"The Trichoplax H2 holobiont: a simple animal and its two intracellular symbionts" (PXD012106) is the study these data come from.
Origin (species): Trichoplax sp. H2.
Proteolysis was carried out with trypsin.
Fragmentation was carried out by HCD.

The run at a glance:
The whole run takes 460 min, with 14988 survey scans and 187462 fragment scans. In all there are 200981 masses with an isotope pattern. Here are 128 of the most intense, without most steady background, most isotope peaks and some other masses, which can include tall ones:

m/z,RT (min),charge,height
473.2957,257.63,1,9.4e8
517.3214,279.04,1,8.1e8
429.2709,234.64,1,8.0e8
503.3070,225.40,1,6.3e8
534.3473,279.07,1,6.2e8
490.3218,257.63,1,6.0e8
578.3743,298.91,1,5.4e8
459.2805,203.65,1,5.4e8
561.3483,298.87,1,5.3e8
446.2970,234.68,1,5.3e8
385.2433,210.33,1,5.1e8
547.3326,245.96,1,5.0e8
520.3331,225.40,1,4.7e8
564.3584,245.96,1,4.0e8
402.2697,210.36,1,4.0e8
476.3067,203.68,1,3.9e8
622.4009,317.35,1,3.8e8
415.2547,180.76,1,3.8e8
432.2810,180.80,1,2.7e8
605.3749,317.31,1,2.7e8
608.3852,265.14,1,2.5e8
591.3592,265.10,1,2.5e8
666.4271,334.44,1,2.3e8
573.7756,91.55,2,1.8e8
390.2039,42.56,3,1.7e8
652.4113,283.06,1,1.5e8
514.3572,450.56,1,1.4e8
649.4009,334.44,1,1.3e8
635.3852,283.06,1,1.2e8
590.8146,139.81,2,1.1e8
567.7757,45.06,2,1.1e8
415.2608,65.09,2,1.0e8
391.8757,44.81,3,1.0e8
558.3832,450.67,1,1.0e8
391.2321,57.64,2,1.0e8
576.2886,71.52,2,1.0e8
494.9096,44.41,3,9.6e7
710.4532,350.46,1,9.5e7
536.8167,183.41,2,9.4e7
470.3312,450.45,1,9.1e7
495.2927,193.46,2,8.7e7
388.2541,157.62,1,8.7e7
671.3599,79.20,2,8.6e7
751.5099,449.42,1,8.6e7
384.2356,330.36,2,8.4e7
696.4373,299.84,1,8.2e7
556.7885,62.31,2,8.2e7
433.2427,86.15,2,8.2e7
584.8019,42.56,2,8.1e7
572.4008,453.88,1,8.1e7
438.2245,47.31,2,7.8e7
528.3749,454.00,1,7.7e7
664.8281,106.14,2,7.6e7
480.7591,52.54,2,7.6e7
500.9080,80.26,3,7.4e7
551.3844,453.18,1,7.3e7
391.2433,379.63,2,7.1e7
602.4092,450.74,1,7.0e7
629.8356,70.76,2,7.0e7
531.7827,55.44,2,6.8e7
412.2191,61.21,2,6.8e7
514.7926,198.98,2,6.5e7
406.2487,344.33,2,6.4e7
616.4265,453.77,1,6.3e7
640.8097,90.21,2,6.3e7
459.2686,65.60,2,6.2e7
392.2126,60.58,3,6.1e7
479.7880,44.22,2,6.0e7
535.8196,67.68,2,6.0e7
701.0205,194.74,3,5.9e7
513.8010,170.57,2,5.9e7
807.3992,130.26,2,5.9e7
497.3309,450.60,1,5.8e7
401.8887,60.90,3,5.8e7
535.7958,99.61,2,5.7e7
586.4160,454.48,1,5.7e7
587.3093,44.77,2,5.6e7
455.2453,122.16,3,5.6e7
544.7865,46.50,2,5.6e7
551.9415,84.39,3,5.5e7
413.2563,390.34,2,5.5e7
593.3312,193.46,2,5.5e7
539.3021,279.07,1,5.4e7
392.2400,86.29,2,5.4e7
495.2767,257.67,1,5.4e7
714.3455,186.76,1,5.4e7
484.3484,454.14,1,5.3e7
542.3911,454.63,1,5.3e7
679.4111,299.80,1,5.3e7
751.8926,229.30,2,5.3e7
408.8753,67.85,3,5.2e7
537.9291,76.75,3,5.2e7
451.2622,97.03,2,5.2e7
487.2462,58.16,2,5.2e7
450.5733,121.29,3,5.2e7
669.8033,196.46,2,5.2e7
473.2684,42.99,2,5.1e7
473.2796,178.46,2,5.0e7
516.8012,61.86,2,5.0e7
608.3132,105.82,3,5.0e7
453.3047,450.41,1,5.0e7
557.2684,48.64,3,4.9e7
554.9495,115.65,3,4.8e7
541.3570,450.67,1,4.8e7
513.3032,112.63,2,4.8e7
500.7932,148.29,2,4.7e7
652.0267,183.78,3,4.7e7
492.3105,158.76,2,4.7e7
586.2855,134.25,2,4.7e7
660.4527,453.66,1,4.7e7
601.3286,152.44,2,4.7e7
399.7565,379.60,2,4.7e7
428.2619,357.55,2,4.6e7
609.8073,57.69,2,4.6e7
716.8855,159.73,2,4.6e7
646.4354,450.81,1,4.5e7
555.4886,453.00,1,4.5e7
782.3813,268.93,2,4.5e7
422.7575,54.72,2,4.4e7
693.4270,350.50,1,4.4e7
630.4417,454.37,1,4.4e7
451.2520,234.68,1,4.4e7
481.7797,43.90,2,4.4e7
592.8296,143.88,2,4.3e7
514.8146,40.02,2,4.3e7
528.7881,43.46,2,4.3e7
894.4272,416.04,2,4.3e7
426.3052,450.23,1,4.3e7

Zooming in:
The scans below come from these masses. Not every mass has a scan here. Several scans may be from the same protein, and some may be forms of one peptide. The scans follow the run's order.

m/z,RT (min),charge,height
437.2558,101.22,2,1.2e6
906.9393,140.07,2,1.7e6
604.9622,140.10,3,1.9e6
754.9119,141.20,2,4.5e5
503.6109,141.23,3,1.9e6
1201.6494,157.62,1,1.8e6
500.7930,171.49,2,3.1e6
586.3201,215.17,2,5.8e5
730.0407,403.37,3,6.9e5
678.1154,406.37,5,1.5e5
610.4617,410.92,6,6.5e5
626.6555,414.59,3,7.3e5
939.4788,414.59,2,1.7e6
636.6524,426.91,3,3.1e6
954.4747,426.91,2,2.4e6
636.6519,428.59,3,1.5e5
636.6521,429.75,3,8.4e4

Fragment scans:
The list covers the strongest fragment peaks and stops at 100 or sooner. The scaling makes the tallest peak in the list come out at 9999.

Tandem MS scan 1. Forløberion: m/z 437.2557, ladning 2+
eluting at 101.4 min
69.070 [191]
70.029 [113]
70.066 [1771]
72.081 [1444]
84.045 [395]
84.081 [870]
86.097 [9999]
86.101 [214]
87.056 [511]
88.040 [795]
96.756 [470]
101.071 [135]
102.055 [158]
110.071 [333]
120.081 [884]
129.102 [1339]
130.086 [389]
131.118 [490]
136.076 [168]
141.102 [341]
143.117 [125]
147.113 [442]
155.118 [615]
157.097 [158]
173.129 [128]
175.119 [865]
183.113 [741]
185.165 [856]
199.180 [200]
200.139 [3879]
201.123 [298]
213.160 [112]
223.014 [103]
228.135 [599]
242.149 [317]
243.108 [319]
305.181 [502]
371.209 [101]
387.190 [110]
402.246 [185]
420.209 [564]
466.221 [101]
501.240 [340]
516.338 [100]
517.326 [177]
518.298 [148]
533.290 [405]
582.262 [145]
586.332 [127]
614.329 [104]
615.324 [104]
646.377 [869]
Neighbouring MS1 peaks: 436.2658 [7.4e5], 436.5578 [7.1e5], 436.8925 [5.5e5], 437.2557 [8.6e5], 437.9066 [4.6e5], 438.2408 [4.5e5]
First choice: NILIDGTK
Estimated confidence: fair, 80%
Protein: Vinculin (TRIADDRAFT_52110, B3RLT1, Trichoplax adhaerens), if the peptide is right
Assignments:
- 147.113: y_1
- 305.181: y_3
- 420.209: y_4
- 533.290: y_5
- 646.377: y_6
- 228.135: b_2
- 129.102: y_1-H2O
- 130.086: y_1-NH3
- 87.056: a_1
- 200.139: a_2
- 387.190: int IDGT
- 84.081: imm(K-NH3)
- 86.097: imm(L/I)
- 88.040: imm(D)

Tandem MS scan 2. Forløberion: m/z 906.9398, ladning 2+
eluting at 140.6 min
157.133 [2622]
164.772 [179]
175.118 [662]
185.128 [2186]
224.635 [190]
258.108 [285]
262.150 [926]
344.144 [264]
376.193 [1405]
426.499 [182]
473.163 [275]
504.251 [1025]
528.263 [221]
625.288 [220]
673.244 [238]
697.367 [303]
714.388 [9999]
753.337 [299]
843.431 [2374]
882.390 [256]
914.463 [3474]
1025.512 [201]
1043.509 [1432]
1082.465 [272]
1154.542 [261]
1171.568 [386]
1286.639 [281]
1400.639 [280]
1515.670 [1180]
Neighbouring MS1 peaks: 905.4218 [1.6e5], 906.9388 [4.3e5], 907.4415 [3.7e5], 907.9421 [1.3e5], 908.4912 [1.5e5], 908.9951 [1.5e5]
First choice: AIIDDNQEAEPLQNSR
Estimated confidence: firm, 99%
Protein: Vinculin (TRIADDRAFT_52110, B3RLT1, Trichoplax adhaerens)
Assignments:
- 175.118: y_1
- 262.150: y_2
- 376.193: y_3
- 504.251: y_4
- 714.388: y_6
- 843.431: y_7
- 914.463: y_8
- 1043.509: y_9
- 1171.568: y_10
- 1400.639: y_12
- 1515.670: y_13
- 185.128: b_2
- 528.263: b_5
- 697.367: y_6-NH3
- 1154.542: y_10-NH3
- 753.337: b_7-NH3
- 882.390: b_8-NH3
- 1082.465: b_10-NH3
- 157.133: a_2
- 258.108: int QE
- 344.144: int IDD
- 473.163: int DDNQ

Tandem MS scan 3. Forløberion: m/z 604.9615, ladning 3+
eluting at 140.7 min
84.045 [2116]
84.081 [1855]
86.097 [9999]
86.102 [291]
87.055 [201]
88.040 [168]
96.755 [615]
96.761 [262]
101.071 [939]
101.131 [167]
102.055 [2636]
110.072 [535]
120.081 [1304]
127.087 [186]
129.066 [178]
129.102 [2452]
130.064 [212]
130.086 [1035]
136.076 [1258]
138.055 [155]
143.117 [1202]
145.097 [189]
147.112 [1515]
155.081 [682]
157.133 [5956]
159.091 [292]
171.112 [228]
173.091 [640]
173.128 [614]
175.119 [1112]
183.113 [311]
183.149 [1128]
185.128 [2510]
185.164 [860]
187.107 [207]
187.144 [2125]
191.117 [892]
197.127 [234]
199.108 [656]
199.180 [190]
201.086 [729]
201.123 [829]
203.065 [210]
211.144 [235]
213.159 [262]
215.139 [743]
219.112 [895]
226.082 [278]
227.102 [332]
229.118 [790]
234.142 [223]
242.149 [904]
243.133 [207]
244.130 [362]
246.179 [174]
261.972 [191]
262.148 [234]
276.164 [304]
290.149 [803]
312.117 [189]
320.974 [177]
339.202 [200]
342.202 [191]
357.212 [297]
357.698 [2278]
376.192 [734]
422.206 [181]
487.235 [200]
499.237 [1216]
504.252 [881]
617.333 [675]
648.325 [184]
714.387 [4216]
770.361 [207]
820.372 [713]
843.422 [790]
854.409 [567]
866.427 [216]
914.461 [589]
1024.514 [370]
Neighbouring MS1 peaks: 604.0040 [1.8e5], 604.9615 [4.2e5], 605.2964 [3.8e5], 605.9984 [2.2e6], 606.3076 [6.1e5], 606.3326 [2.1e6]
Same neutral mass as scan 2, at another charge and at about the same time. Shared peaks include that scan's b_2, y_1, y_2, y_3, y_4, y_6, y_7 and y_8.
First choice: AIIDDNQEAEPLQNSR
Estimated confidence: firm, 99%
Protein: Vinculin (TRIADDRAFT_52110, B3RLT1, Trichoplax adhaerens)
Assignments:
- 175.119: y_1
- 262.148: y_2
- 376.192: y_3
- 504.252: y_4
- 617.333: y_5
- 714.387: y_6
- 357.698: y_6++
- 843.422: y_7
- 914.461: y_8
- 185.128: b_2
- 770.361: b_7
- 157.133: a_2
- 173.091: int EA-CO
- 183.149: int PL-CO
- 199.108: int EP-CO
- 201.086: int EA
- 201.123: int ID-CO
- 211.144: int PL
- 227.102: int EP
- 229.118: int ID
- 242.149: int LQ
- 339.202: int PLQ
- 342.202: int IID
- 84.045: imm(E-H2O)
- 86.097: imm(L/I)
- 87.055: imm(N)
- 88.040: imm(D)
- 101.071: imm(Q)
- 102.055: imm(E)

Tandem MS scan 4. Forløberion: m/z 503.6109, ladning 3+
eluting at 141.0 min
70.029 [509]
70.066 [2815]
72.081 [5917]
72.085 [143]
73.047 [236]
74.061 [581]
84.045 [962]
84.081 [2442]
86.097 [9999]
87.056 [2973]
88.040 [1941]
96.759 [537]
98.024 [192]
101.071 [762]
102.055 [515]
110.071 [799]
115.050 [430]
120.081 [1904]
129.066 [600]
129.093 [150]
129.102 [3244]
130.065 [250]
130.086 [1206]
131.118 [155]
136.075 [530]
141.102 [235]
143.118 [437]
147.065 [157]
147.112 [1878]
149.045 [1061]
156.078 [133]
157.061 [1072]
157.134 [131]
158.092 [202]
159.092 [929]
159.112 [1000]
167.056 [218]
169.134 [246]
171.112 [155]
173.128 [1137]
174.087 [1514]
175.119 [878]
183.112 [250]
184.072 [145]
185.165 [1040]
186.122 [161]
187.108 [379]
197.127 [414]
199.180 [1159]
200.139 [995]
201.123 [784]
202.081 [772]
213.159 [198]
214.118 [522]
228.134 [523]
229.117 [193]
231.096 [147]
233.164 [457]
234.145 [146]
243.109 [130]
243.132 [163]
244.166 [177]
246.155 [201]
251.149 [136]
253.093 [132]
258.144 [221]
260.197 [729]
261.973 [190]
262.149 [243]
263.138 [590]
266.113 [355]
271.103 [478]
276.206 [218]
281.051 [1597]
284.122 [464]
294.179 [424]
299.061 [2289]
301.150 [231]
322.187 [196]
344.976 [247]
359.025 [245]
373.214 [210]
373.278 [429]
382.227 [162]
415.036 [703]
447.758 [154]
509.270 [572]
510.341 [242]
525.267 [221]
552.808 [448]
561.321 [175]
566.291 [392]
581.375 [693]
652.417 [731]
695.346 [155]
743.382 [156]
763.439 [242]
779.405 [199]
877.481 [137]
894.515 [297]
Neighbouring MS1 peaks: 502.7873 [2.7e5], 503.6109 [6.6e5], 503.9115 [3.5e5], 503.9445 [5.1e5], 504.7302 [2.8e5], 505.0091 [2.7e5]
First choice: NSSVNLNQAAHLLK
Estimated confidence: firm, 99%
Protein: Vinculin (TRIADDRAFT_52110, B3RLT1, Trichoplax adhaerens)
Assignments:
- 147.112: y_1
- 74.061: y_1++
- 260.197: y_2
- 373.278: y_3
- 510.341: y_4
- 581.375: y_5
- 652.417: y_6
- 894.515: y_8
- 447.758: y_8++
- 561.321: y_10++
- 202.081: b_2
- 129.102: y_1-H2O
- 130.086: y_1-NH3
- 763.439: y_7-NH3
- 382.227: y_7-NH3++
- 877.481: y_8-NH3
- 552.808: y_10-NH3++
- 184.072: b_2-H2O
- 271.103: b_3-H2O
- 87.056: a_1
- 174.087: a_2
- 159.112: int SV-CO
- 186.122: int VN-CO
- 187.108: int SV
- 200.139: int NL-CO
- 214.118: int VN
- 228.134: int NL
- 243.109: int NQ
- 251.149: int HL
- 301.150: int SVN
- 322.187: int AHL
- 72.081: imm(V)
- 84.045: imm(Q-NH3)
- 84.081: imm(K-NH3)
- 86.097: imm(L/I)
- 101.071: imm(Q)
- 110.071: imm(H)

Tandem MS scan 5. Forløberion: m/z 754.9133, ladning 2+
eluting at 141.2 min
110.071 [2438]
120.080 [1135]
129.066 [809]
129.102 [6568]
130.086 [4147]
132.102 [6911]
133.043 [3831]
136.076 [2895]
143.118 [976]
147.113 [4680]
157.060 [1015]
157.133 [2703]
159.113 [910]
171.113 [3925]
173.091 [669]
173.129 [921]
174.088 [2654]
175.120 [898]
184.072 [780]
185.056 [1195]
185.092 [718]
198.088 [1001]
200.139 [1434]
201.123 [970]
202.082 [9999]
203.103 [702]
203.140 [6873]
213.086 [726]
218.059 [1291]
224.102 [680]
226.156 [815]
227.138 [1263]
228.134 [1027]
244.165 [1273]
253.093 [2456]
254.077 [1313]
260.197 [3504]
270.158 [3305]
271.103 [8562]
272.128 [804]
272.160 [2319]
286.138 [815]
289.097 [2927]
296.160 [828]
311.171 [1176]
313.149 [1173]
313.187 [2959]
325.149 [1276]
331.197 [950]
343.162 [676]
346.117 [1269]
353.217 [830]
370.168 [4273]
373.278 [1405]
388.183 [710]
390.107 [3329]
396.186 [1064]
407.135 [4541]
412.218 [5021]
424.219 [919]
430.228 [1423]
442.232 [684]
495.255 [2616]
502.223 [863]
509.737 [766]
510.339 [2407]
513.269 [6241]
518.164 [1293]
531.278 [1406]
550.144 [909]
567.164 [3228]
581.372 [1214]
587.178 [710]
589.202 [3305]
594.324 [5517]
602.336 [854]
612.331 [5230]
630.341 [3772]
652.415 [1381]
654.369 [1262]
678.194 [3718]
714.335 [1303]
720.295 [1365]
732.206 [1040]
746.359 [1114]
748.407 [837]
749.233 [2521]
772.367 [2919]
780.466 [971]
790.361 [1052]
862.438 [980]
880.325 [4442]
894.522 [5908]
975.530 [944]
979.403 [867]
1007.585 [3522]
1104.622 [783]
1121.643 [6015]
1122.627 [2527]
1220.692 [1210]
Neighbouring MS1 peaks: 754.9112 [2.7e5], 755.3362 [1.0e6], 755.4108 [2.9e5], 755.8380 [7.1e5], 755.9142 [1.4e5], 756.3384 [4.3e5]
Same neutral mass as scan 4, in a different charge state and at about the same time. Shared peaks include scan 4's b_2, y_1, y_2, y_3, y_4, y_5, y_6 and y_8.
First choice: NSSVNLNQAAHLLK
Estimated confidence: firm, 99%
Protein: Vinculin (TRIADDRAFT_52110, B3RLT1, Trichoplax adhaerens)
Assignments:
- 147.113: y_1
- 260.197: y_2
- 373.278: y_3
- 510.339: y_4
- 581.372: y_5
- 652.415: y_6
- 780.466: y_7
- 894.522: y_8
- 1007.585: y_9
- 1121.643: y_10
- 1220.692: y_11
- 654.369: y_12++
- 202.082: b_2
- 388.183: b_4
- 502.223: b_5
- 129.102: y_1-H2O
- 130.086: y_1-NH3
- 1104.622: y_10-NH3
- 602.336: y_11-NH3++
- 184.072: b_2-H2O
- 185.056: b_2-NH3
- 271.103: b_3-H2O
- 370.168: b_4-H2O
- 174.088: a_2
- 110.071: imm(H)

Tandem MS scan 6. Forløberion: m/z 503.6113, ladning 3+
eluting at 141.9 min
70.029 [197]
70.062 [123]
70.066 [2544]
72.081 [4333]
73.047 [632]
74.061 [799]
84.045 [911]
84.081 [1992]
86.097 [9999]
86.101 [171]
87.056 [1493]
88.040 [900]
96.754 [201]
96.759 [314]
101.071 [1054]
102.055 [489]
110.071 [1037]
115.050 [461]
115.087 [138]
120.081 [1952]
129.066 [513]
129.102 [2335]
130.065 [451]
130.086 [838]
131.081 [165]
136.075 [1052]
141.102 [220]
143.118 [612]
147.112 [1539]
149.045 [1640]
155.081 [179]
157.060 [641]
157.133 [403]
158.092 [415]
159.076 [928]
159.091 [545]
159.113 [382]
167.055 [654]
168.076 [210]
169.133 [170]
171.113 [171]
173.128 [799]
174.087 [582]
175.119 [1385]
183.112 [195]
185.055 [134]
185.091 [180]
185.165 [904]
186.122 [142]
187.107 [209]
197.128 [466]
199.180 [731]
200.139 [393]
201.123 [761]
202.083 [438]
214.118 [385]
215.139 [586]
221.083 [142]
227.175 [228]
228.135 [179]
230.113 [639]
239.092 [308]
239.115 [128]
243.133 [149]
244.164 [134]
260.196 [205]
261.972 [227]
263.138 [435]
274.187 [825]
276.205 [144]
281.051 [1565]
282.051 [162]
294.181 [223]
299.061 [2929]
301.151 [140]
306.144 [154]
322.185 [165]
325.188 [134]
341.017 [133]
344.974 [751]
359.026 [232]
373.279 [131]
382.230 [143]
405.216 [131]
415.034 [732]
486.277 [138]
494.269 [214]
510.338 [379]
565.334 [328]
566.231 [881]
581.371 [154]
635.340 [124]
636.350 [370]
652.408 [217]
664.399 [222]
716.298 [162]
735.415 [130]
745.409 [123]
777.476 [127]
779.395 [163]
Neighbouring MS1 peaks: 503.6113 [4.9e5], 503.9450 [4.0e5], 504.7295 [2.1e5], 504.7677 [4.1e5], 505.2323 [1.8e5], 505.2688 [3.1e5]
The same neutral mass as scan 5, at another charge. Shared peaks include scan 5's b_2, y_1, y_2, y_3, y_4, y_5 and y_6.
First choice: NSSVNLNQAAHLLK
Estimated confidence: firm, 99%
Protein: Vinculin (TRIADDRAFT_52110, B3RLT1, Trichoplax adhaerens)
Assignments:
- 147.112: y_1
- 74.061: y_1++
- 260.196: y_2
- 373.279: y_3
- 510.338: y_4
- 581.371: y_5
- 652.408: y_6
- 202.083: b_2
- 129.102: y_1-H2O
- 130.086: y_1-NH3
- 382.230: y_7-NH3++
- 185.055: b_2-NH3
- 87.056: a_1
- 174.087: a_2
- 301.151: int SVN
- 322.185: int AHL
- 72.081: imm(V)
- 84.045: imm(Q-NH3)
- 84.081: imm(K-NH3)
- 86.097: imm(L/I)
- 101.071: imm(Q)
- 110.071: imm(H)

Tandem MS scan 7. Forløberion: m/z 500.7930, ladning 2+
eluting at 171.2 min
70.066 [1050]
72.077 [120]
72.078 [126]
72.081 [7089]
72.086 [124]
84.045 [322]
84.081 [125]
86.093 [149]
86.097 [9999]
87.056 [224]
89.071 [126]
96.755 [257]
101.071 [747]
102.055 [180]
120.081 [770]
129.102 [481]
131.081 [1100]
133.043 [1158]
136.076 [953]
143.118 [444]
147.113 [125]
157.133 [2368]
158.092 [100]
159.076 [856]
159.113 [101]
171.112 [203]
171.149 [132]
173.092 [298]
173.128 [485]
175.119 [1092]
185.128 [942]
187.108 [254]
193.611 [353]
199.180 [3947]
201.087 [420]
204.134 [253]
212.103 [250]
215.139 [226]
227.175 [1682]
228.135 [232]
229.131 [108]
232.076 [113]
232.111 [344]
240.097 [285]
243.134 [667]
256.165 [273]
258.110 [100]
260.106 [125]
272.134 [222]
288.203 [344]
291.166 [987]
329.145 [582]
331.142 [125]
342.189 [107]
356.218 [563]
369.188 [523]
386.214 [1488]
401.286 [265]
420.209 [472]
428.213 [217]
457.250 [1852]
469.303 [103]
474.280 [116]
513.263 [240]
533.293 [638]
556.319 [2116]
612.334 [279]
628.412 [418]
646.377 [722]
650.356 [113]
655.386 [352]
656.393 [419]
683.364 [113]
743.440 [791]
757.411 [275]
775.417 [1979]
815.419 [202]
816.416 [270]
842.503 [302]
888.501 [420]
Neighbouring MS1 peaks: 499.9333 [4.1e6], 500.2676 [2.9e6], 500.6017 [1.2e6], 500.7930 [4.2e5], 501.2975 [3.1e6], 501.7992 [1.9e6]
First choice: SAVDNLLIR
Estimated confidence: firm, 99%
Protein: Vinculin (TRIADDRAFT_52110, B3RLT1, Trichoplax adhaerens)
Assignments:
- 175.119: y_1
- 288.203: y_2
- 401.286: y_3
- 628.412: y_5
- 743.440: y_6
- 842.503: y_7
- 159.076: b_2
- 158.092: y_1-NH3
- 131.081: a_2
- 329.145: int VDN
- 72.081: imm(V)
- 86.097: imm(L/I)
- 87.056: imm(N)
Likely also present: AIAEQVAC[Carbamidomethyl]VVAPNR (3+, m/z 499.93): b_2 185.128, b_3 256.165, y_3 386.214, y_4 457.250, b_5 513.263, y_5 556.319, b_6 612.334, y_6 655.386, y_7 815.419

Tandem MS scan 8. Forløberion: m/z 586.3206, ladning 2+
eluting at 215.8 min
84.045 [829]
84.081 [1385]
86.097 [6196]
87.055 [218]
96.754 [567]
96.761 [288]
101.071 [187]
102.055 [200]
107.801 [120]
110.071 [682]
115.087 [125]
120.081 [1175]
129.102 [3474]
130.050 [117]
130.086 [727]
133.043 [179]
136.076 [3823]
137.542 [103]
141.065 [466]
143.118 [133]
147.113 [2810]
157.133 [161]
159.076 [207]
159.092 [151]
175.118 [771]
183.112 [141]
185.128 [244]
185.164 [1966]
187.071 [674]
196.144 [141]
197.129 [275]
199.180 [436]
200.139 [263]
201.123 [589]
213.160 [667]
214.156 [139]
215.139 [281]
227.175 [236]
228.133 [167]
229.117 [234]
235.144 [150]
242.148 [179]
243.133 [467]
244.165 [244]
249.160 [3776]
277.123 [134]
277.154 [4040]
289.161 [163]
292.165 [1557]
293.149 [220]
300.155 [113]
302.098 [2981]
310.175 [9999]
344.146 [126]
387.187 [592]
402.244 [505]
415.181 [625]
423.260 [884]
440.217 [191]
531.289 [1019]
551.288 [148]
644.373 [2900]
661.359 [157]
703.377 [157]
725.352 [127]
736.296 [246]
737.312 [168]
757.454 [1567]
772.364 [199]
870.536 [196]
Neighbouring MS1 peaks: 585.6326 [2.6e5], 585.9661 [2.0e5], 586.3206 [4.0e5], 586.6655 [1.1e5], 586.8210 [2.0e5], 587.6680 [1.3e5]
First choice: ADDLLIELNR
Estimated confidence: firm, 99%
Protein: Vinculin (TRIADDRAFT_52110, B3RLT1, Trichoplax adhaerens)
Assignments:
- 175.118: y_1
- 289.161: y_2
- 402.244: y_3
- 531.289: y_4
- 644.373: y_5
- 757.454: y_6
- 870.536: y_7
- 187.071: b_2
- 302.098: b_3
- 415.181: b_4
- 159.076: a_2
- 387.187: a_4
- 344.146: int DDL
- 84.045: imm(E-H2O)
- 86.097: imm(L/I)
- 87.055: imm(N)
- 102.055: imm(E)

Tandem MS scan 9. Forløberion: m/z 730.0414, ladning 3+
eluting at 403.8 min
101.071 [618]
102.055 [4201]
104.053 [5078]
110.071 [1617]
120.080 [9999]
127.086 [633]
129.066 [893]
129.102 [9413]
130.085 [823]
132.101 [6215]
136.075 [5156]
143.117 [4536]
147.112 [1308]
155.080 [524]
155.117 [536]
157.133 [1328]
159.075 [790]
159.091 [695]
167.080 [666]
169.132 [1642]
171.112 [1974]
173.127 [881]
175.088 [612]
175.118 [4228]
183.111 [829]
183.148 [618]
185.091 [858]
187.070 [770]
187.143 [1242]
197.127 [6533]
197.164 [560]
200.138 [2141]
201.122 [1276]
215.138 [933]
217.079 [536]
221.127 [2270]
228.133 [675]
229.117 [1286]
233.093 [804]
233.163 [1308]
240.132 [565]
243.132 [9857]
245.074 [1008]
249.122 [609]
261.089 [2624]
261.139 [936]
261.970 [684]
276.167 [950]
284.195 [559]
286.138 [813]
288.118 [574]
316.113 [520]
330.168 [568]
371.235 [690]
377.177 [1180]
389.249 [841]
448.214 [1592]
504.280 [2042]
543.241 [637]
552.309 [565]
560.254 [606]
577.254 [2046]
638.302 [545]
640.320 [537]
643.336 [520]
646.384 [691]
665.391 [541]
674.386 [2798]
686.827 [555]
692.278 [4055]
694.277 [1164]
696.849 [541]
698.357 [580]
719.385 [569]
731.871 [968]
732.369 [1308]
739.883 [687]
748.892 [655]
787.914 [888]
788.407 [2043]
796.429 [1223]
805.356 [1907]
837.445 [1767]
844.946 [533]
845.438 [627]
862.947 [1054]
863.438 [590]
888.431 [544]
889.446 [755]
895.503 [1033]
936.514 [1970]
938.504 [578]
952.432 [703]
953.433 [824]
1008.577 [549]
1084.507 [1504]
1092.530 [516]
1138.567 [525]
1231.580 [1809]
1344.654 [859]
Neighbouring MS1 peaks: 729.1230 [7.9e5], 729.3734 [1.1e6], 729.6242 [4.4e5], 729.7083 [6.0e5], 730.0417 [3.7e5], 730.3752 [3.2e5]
First choice: GILSGTSDLLFSYDESEVKK
Estimated confidence: good, 90%
Protein: Vinculin (TRIADDRAFT_52110, B3RLT1, Trichoplax adhaerens)
Assignments:
- 147.112: y_1
- 719.385: y_6
- 1084.507: y_9
- 1231.580: y_10
- 1344.654: y_11
- 171.112: b_2
- 284.195: b_3
- 129.102: y_1-H2O
- 130.085: y_1-NH3
- 143.117: a_2
- 102.055: imm(E)
- 120.080: imm(F)
- 136.075: imm(Y)

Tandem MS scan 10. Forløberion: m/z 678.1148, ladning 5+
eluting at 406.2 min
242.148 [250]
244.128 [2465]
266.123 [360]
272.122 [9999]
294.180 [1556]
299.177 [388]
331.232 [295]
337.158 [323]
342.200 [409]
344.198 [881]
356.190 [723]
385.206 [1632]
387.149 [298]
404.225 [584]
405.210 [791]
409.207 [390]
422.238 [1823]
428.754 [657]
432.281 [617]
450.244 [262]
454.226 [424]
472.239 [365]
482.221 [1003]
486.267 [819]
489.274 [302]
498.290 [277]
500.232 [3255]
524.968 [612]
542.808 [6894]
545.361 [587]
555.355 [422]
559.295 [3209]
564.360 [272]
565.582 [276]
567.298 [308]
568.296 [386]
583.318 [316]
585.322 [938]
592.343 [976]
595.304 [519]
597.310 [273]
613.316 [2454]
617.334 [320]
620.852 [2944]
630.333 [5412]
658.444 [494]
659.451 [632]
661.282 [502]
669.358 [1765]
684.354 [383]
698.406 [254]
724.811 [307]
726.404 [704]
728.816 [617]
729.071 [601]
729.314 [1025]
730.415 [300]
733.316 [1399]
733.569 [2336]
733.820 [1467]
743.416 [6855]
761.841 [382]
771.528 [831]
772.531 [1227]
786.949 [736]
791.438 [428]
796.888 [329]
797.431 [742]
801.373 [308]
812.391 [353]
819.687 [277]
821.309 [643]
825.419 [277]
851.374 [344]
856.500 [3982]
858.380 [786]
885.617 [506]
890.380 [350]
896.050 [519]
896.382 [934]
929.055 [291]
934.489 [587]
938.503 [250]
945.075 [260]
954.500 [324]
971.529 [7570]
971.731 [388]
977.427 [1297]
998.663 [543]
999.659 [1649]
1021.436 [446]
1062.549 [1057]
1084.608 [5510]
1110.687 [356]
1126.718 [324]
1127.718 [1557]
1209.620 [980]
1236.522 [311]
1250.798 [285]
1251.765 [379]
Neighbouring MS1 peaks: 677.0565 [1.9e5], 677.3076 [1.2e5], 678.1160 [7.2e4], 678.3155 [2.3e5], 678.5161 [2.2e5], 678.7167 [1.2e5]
First choice: VLMLPFTETHDASQDHSLQNTSLC[Carbamidomethyl]HDFDK
Estimated confidence: good, 90%
Protein: Vinculin (TRIADDRAFT_52110, B3RLT1, Trichoplax adhaerens)
Assignments:
- 409.207: y_3
- 661.282: y_5
- 821.309: y_6
- 1021.436: y_8
- 1236.522: y_10
- 851.374: y_14++
- 896.050: y_23+++
- 945.075: y_24+++
- 977.427: y_25+++
- 344.198: b_3
- 244.128: y_2-H2O
- 896.382: y_23+++ 13C
Likely also present: DGVLDIIAHQFK (2+, m/z 678.37): b_3 272.122, y_2 294.180, b_4 385.206, y_3 422.238, b_5 500.232, y_4 559.295, b_6 613.316, y_5 630.333, b_7 726.404, y_6 743.416, b_8 797.431, y_7 856.500, b_9 934.489, y_8 971.529, b_10 1062.549, y_9 1084.608, b_11 1209.620

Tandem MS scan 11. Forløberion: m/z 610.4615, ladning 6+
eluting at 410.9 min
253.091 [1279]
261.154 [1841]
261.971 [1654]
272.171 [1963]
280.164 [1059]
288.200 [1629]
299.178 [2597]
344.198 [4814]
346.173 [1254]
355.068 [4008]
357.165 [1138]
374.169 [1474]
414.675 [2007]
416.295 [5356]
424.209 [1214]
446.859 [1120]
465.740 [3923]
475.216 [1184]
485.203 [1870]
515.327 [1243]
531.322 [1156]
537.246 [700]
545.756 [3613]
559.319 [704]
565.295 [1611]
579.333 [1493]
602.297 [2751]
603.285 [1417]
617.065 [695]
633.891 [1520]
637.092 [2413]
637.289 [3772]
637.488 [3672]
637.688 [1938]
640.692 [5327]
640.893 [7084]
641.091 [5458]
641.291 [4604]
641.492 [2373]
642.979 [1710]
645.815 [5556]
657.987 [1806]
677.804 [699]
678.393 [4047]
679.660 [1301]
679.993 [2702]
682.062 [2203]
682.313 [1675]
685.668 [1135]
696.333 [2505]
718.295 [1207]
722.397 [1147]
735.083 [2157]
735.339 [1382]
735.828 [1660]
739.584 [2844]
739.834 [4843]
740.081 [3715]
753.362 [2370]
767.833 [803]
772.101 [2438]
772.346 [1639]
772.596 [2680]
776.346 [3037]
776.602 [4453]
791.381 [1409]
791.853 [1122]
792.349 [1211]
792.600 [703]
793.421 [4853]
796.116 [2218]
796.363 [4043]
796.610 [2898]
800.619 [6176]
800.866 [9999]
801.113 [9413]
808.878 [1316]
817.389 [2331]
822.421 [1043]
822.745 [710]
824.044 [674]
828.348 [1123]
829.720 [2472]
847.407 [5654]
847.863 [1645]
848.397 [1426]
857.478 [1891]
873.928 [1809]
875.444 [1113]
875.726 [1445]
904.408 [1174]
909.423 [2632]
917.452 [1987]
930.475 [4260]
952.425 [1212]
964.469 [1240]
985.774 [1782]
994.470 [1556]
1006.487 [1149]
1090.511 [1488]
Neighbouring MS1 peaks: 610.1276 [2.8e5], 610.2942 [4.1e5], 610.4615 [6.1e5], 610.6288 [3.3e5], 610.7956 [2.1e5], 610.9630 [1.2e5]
First choice: VLMLPFTETHDASQDHSLQNTSLC[Carbamidomethyl]HDFDKLR with an M+2 precursor
Estimated confidence: firm, 98%
Protein: Vinculin (TRIADDRAFT_52110, B3RLT1, Trichoplax adhaerens)
Assignments:
- 288.200: y_2
- 416.295: y_3
- 531.322: y_4
- 678.393: y_5
- 793.421: y_6
- 930.475: y_7
- 465.740: y_7++
- 1090.511: y_8
- 545.756: y_8++
- 602.297: y_9++
- 645.815: y_10++
- 696.333: y_11++
- 753.362: y_12++
- 817.389: y_13++
- 873.928: y_14++
- 917.452: y_15++
- 791.381: y_20+++
- 829.720: y_21+++
- 985.774: y_25+++
- 344.198: b_3
- 637.289: b_17+++
- 909.423: b_24+++
- 537.246: y_8-NH3++
- 808.878: y_13-NH3++
- 346.173: int PFT
- 475.216: int PFTE

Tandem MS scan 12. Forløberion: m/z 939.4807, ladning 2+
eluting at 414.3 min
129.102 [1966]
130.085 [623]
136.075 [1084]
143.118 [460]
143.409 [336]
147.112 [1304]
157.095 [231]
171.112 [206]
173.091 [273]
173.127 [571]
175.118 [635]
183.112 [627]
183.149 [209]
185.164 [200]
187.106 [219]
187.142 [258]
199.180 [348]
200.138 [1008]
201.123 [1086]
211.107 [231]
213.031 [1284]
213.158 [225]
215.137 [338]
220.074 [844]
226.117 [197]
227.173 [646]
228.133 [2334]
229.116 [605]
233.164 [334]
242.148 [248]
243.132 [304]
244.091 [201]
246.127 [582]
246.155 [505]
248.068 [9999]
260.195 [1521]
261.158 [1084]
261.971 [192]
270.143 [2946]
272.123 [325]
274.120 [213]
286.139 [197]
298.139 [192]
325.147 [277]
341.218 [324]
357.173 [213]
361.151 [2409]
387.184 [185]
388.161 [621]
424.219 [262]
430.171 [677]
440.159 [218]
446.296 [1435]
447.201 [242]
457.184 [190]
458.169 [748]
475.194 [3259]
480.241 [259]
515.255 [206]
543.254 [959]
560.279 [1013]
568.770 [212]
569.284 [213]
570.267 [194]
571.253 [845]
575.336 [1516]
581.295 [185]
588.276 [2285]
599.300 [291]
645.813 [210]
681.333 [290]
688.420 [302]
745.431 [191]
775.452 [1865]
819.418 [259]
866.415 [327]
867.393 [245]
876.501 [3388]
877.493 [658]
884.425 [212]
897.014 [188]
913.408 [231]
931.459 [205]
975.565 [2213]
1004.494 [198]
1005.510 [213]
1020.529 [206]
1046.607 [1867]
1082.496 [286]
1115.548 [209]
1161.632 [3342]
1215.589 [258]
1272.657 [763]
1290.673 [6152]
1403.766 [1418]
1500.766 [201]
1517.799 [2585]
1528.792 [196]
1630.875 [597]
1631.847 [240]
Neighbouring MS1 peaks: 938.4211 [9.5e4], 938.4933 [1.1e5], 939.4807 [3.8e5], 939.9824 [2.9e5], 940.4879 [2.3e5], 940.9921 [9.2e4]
First choice: SC[Carbamidomethyl]INIEDAVTSIESVLK
Estimated confidence: firm, 99%
Protein: Vinculin (TRIADDRAFT_52110, B3RLT1, Trichoplax adhaerens)
Assignments:
- 147.112: y_1
- 260.195: y_2
- 446.296: y_4
- 575.336: y_5
- 688.420: y_6
- 775.452: y_7
- 876.501: y_8
- 975.565: y_9
- 1046.607: y_10
- 1161.632: y_11
- 1290.673: y_12
- 1403.766: y_13
- 1517.799: y_14
- 1630.875: y_15
- 248.068: b_2
- 361.151: b_3
- 475.194: b_4
- 588.276: b_5
- 129.102: y_1-H2O
- 130.085: y_1-NH3
- 1272.657: y_12-H2O
- 1500.766: y_14-NH3
- 457.184: b_4-H2O
- 458.169: b_4-NH3
- 570.267: b_5-H2O
- 571.253: b_5-NH3
- 220.074: a_2
- 447.201: a_4
- 560.279: a_5
- 143.118: int AV-CO
- 171.112: int AV
- 173.127: int VT-CO
- 183.112: int VT-H2O
- 185.164: int VL-CO
- 187.106: int SV
- 200.138: int IN-CO
- 201.123: int VT
- 213.158: int VL
- 215.137: int IE-CO
- 228.133: int IN
- 243.132: int IE
- 246.127: int C[Carbamidomethyl]I-CO
- 274.120: int C[Carbamidomethyl]I
- 286.139: int DAV
- 341.218: int INI
- 357.173: int NIE
- 387.184: int DAVT
- 388.161: int C[Carbamidomethyl]IN

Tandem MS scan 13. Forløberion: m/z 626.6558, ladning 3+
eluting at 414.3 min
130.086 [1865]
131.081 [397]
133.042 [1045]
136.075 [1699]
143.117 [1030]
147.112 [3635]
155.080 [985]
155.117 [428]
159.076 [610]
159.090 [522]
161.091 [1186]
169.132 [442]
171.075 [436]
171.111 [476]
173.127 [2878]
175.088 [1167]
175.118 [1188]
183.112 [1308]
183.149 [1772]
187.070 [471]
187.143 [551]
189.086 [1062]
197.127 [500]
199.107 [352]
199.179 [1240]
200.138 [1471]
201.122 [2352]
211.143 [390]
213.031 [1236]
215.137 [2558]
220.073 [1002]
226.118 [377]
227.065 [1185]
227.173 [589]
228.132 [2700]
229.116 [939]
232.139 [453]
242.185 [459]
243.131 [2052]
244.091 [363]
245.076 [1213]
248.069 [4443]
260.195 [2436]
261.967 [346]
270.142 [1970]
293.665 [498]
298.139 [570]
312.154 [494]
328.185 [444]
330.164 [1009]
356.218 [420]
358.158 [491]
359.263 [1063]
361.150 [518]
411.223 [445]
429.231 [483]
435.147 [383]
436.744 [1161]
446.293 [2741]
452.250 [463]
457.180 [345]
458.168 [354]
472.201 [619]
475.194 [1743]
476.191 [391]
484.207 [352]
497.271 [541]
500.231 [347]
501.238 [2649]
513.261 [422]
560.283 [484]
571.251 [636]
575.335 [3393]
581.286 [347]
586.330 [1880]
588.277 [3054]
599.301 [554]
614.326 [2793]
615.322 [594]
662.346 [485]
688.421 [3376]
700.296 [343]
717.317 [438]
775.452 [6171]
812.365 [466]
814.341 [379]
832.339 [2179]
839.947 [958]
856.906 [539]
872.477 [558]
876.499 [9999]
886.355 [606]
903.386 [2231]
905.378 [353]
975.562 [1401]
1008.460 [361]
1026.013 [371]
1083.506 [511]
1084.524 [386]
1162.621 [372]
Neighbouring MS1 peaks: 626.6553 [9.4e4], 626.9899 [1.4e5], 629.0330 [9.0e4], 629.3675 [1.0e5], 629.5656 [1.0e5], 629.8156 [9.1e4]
Same neutral mass as scan 12, at another charge and at about the same time. Shared peaks include scan 12's y_1, y_2, y_4, y_5, y_6, y_7, y_8 and y_9.
First choice: SC[Carbamidomethyl]INIEDAVTSIESVLK
Estimated confidence: firm, 99%
Protein: Vinculin (TRIADDRAFT_52110, B3RLT1, Trichoplax adhaerens)
Assignments:
- 147.112: y_1
- 260.195: y_2
- 359.263: y_3
- 446.293: y_4
- 575.335: y_5
- 688.421: y_6
- 775.452: y_7
- 876.499: y_8
- 975.562: y_9
- 248.069: b_2
- 361.150: b_3
- 475.194: b_4
- 588.277: b_5
- 717.317: b_6
- 832.339: b_7
- 903.386: b_8
- 130.086: y_1-NH3
- 242.185: y_2-H2O
- 215.137: y_4-NH3++
- 457.180: b_4-H2O
- 458.168: b_4-NH3
- 571.251: b_5-NH3
- 700.296: b_6-NH3
- 814.341: b_7-H2O
- 886.355: b_8-NH3
- 220.073: a_2
- 560.283: a_5
- 143.117: int AV-CO
- 159.076: int DA-CO
- 161.091: int TS-CO
- 171.075: int TS-H2O
- 171.111: int AV
- 173.127: int VT-CO
- 183.112: int VT-H2O
- 187.070: int DA
- 189.086: int TS
- 200.138: int IN-CO
- 201.122: int VT
- 227.065: int ED-H2O
- 228.132: int IN
- 243.131: int IE
- 245.076: int ED
- 312.154: int SIE-H2O
- 330.164: int SIE
- 358.158: int IED
- 429.231: int IESV
- 472.201: int NIED
- 133.042: imm(C(cam))

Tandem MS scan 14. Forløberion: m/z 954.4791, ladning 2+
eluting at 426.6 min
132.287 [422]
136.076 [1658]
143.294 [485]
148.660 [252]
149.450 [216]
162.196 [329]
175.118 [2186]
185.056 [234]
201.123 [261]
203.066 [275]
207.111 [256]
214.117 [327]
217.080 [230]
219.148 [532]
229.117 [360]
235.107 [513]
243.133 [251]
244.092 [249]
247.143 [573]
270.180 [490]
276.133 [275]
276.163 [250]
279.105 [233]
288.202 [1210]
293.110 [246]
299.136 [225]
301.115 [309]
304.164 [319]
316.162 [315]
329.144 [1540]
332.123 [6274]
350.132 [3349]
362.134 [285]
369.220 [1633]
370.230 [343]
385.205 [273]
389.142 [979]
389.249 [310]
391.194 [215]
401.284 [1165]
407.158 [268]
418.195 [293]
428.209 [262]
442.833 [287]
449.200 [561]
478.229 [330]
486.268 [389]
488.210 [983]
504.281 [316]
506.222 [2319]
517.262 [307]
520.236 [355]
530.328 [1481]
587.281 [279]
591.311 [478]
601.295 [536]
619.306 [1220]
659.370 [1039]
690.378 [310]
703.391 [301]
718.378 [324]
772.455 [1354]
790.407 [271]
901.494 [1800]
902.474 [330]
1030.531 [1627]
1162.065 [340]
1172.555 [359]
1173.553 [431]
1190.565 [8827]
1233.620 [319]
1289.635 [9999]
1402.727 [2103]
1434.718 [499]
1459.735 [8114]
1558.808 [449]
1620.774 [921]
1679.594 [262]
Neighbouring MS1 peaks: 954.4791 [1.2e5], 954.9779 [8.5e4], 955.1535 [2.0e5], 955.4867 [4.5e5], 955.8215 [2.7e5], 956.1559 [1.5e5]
First choice: DSFVGIVC[Carbamidomethyl]EELEEIIR
Estimated confidence: firm, 99%
Protein: Vinculin (TRIADDRAFT_52110, B3RLT1, Trichoplax adhaerens)
Assignments:
- 175.118: y_1
- 288.202: y_2
- 401.284: y_3
- 530.328: y_4
- 659.370: y_5
- 772.455: y_6
- 901.494: y_7
- 1030.531: y_8
- 1190.565: y_9
- 1289.635: y_10
- 1402.727: y_11
- 1459.735: y_12
- 1558.808: y_13
- 203.066: b_2
- 350.132: b_3
- 449.200: b_4
- 506.222: b_5
- 619.306: b_6
- 718.378: b_7
- 1172.555: y_9-H2O
- 1173.553: y_9-NH3
- 587.281: y_9-NH3++
- 185.056: b_2-H2O
- 332.123: b_3-H2O
- 488.210: b_5-H2O
- 601.295: b_6-H2O
- 478.229: a_5
- 591.311: a_6
- 690.378: a_7
- 207.111: int SF-CO
- 219.148: int FV-CO
- 235.107: int SF
- 243.133: int EL
- 247.143: int FV
- 270.180: int VGI
- 304.164: int FVG
- 391.194: int SFVG

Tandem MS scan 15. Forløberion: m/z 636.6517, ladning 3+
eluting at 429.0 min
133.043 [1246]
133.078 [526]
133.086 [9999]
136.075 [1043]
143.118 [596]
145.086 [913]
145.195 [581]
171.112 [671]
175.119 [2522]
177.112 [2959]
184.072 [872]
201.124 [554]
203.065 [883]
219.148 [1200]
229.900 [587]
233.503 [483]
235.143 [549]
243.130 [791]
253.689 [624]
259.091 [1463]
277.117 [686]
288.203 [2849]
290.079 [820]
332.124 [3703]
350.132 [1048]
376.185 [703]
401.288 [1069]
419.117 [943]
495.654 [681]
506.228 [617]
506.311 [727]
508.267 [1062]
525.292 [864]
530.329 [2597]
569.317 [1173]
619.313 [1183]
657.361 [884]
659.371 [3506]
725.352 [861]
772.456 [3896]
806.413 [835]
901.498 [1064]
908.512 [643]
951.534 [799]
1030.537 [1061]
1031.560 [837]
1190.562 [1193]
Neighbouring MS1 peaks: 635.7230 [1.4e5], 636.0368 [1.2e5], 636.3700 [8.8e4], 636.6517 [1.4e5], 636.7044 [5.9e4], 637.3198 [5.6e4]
The same neutral mass as scan 14, at another charge, but 2 min later. The peaks in common include that scan's y_2, y_3, y_4, y_5, y_6, y_7, y_8 and y_9.
First choice: DSFVGIVC[Carbamidomethyl]EELEEIIR
Estimated confidence: firm, 99%
Protein: Vinculin (TRIADDRAFT_52110, B3RLT1, Trichoplax adhaerens)
Assignments:
- 175.119: y_1
- 288.203: y_2
- 401.288: y_3
- 530.329: y_4
- 659.371: y_5
- 772.456: y_6
- 901.498: y_7
- 1030.537: y_8
- 1190.562: y_9
- 203.065: b_2
- 350.132: b_3
- 506.228: b_5
- 619.313: b_6
- 332.124: b_3-H2O
- 143.118: int GI-CO
- 171.112: int GI
- 259.091: int EE
- 290.079: int C[Carbamidomethyl]E
- 133.043: imm(C(cam))

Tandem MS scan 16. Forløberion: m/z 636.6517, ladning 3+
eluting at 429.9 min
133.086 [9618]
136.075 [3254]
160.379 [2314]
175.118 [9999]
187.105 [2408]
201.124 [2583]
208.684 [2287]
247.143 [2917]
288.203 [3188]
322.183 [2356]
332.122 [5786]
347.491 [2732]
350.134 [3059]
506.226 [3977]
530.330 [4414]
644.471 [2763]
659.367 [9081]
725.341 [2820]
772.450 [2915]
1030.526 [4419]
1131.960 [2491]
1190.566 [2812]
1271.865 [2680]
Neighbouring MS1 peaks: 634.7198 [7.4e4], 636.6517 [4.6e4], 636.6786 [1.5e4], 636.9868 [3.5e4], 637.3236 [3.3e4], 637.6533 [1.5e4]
Same precursor as scan 15. The peaks in common include scan 15's b_5, y_1, y_2, y_4, y_5, y_6, y_8 and y_9.
First choice: DSFVGIVC[Carbamidomethyl]EELEEIIR
Estimated confidence: firm, 99%
Protein: Vinculin (TRIADDRAFT_52110, B3RLT1, Trichoplax adhaerens)
Assignments:
- 175.118: y_1
- 288.203: y_2
- 530.330: y_4
- 659.367: y_5
- 772.450: y_6
- 1030.526: y_8
- 1190.566: y_9
- 350.134: b_3
- 506.226: b_5
- 332.122: b_3-H2O
- 247.143: int FV

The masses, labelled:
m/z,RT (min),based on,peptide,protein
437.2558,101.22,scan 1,NILIDGTK (uncertain),"Vinculin (B3RLT1), if the peptide is right"
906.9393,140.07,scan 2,AIIDDNQEAEPLQNSR,Vinculin (B3RLT1)
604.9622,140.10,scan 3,AIIDDNQEAEPLQNSR,Vinculin (B3RLT1)
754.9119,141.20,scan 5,NSSVNLNQAAHLLK,Vinculin (B3RLT1)
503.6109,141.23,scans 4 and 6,NSSVNLNQAAHLLK,Vinculin (B3RLT1)
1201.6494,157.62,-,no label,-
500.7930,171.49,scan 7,SAVDNLLIR,Vinculin (B3RLT1)
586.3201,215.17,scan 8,ADDLLIELNR,Vinculin (B3RLT1)
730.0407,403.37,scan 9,GILSGTSDLLFSYDESEVKK,Vinculin (B3RLT1)
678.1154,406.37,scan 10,VLMLPFTETHDASQDHSLQNTSLC[Carbamidomethyl]HDFDK,Vinculin (B3RLT1)
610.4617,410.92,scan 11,VLMLPFTETHDASQDHSLQNTSLC[Carbamidomethyl]HDFDKLR with an M+2 precursor,Vinculin (B3RLT1)
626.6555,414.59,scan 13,SC[Carbamidomethyl]INIEDAVTSIESVLK,Vinculin (B3RLT1)
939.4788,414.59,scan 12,SC[Carbamidomethyl]INIEDAVTSIESVLK,Vinculin (B3RLT1)
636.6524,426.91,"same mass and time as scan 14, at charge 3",DSFVGIVC[Carbamidomethyl]EELEEIIR,Vinculin (B3RLT1)
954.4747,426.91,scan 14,DSFVGIVC[Carbamidomethyl]EELEEIIR,Vinculin (B3RLT1)
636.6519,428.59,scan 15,DSFVGIVC[Carbamidomethyl]EELEEIIR,Vinculin (B3RLT1)
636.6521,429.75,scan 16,DSFVGIVC[Carbamidomethyl]EELEEIIR,Vinculin (B3RLT1)

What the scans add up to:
- Scans 2, 3, 4, 5, 6, 7, 8, 9, 10, 11, 12, 13, 14, 15 and 16: 9 peptides of Vinculin (TRIADDRAFT_52110, B3RLT1, Trichoplax adhaerens). These scans cover residues 82-95, 113-132, 165-173, 178-187 and 193-272 of its 871 residues. Scan 1 may belong here too.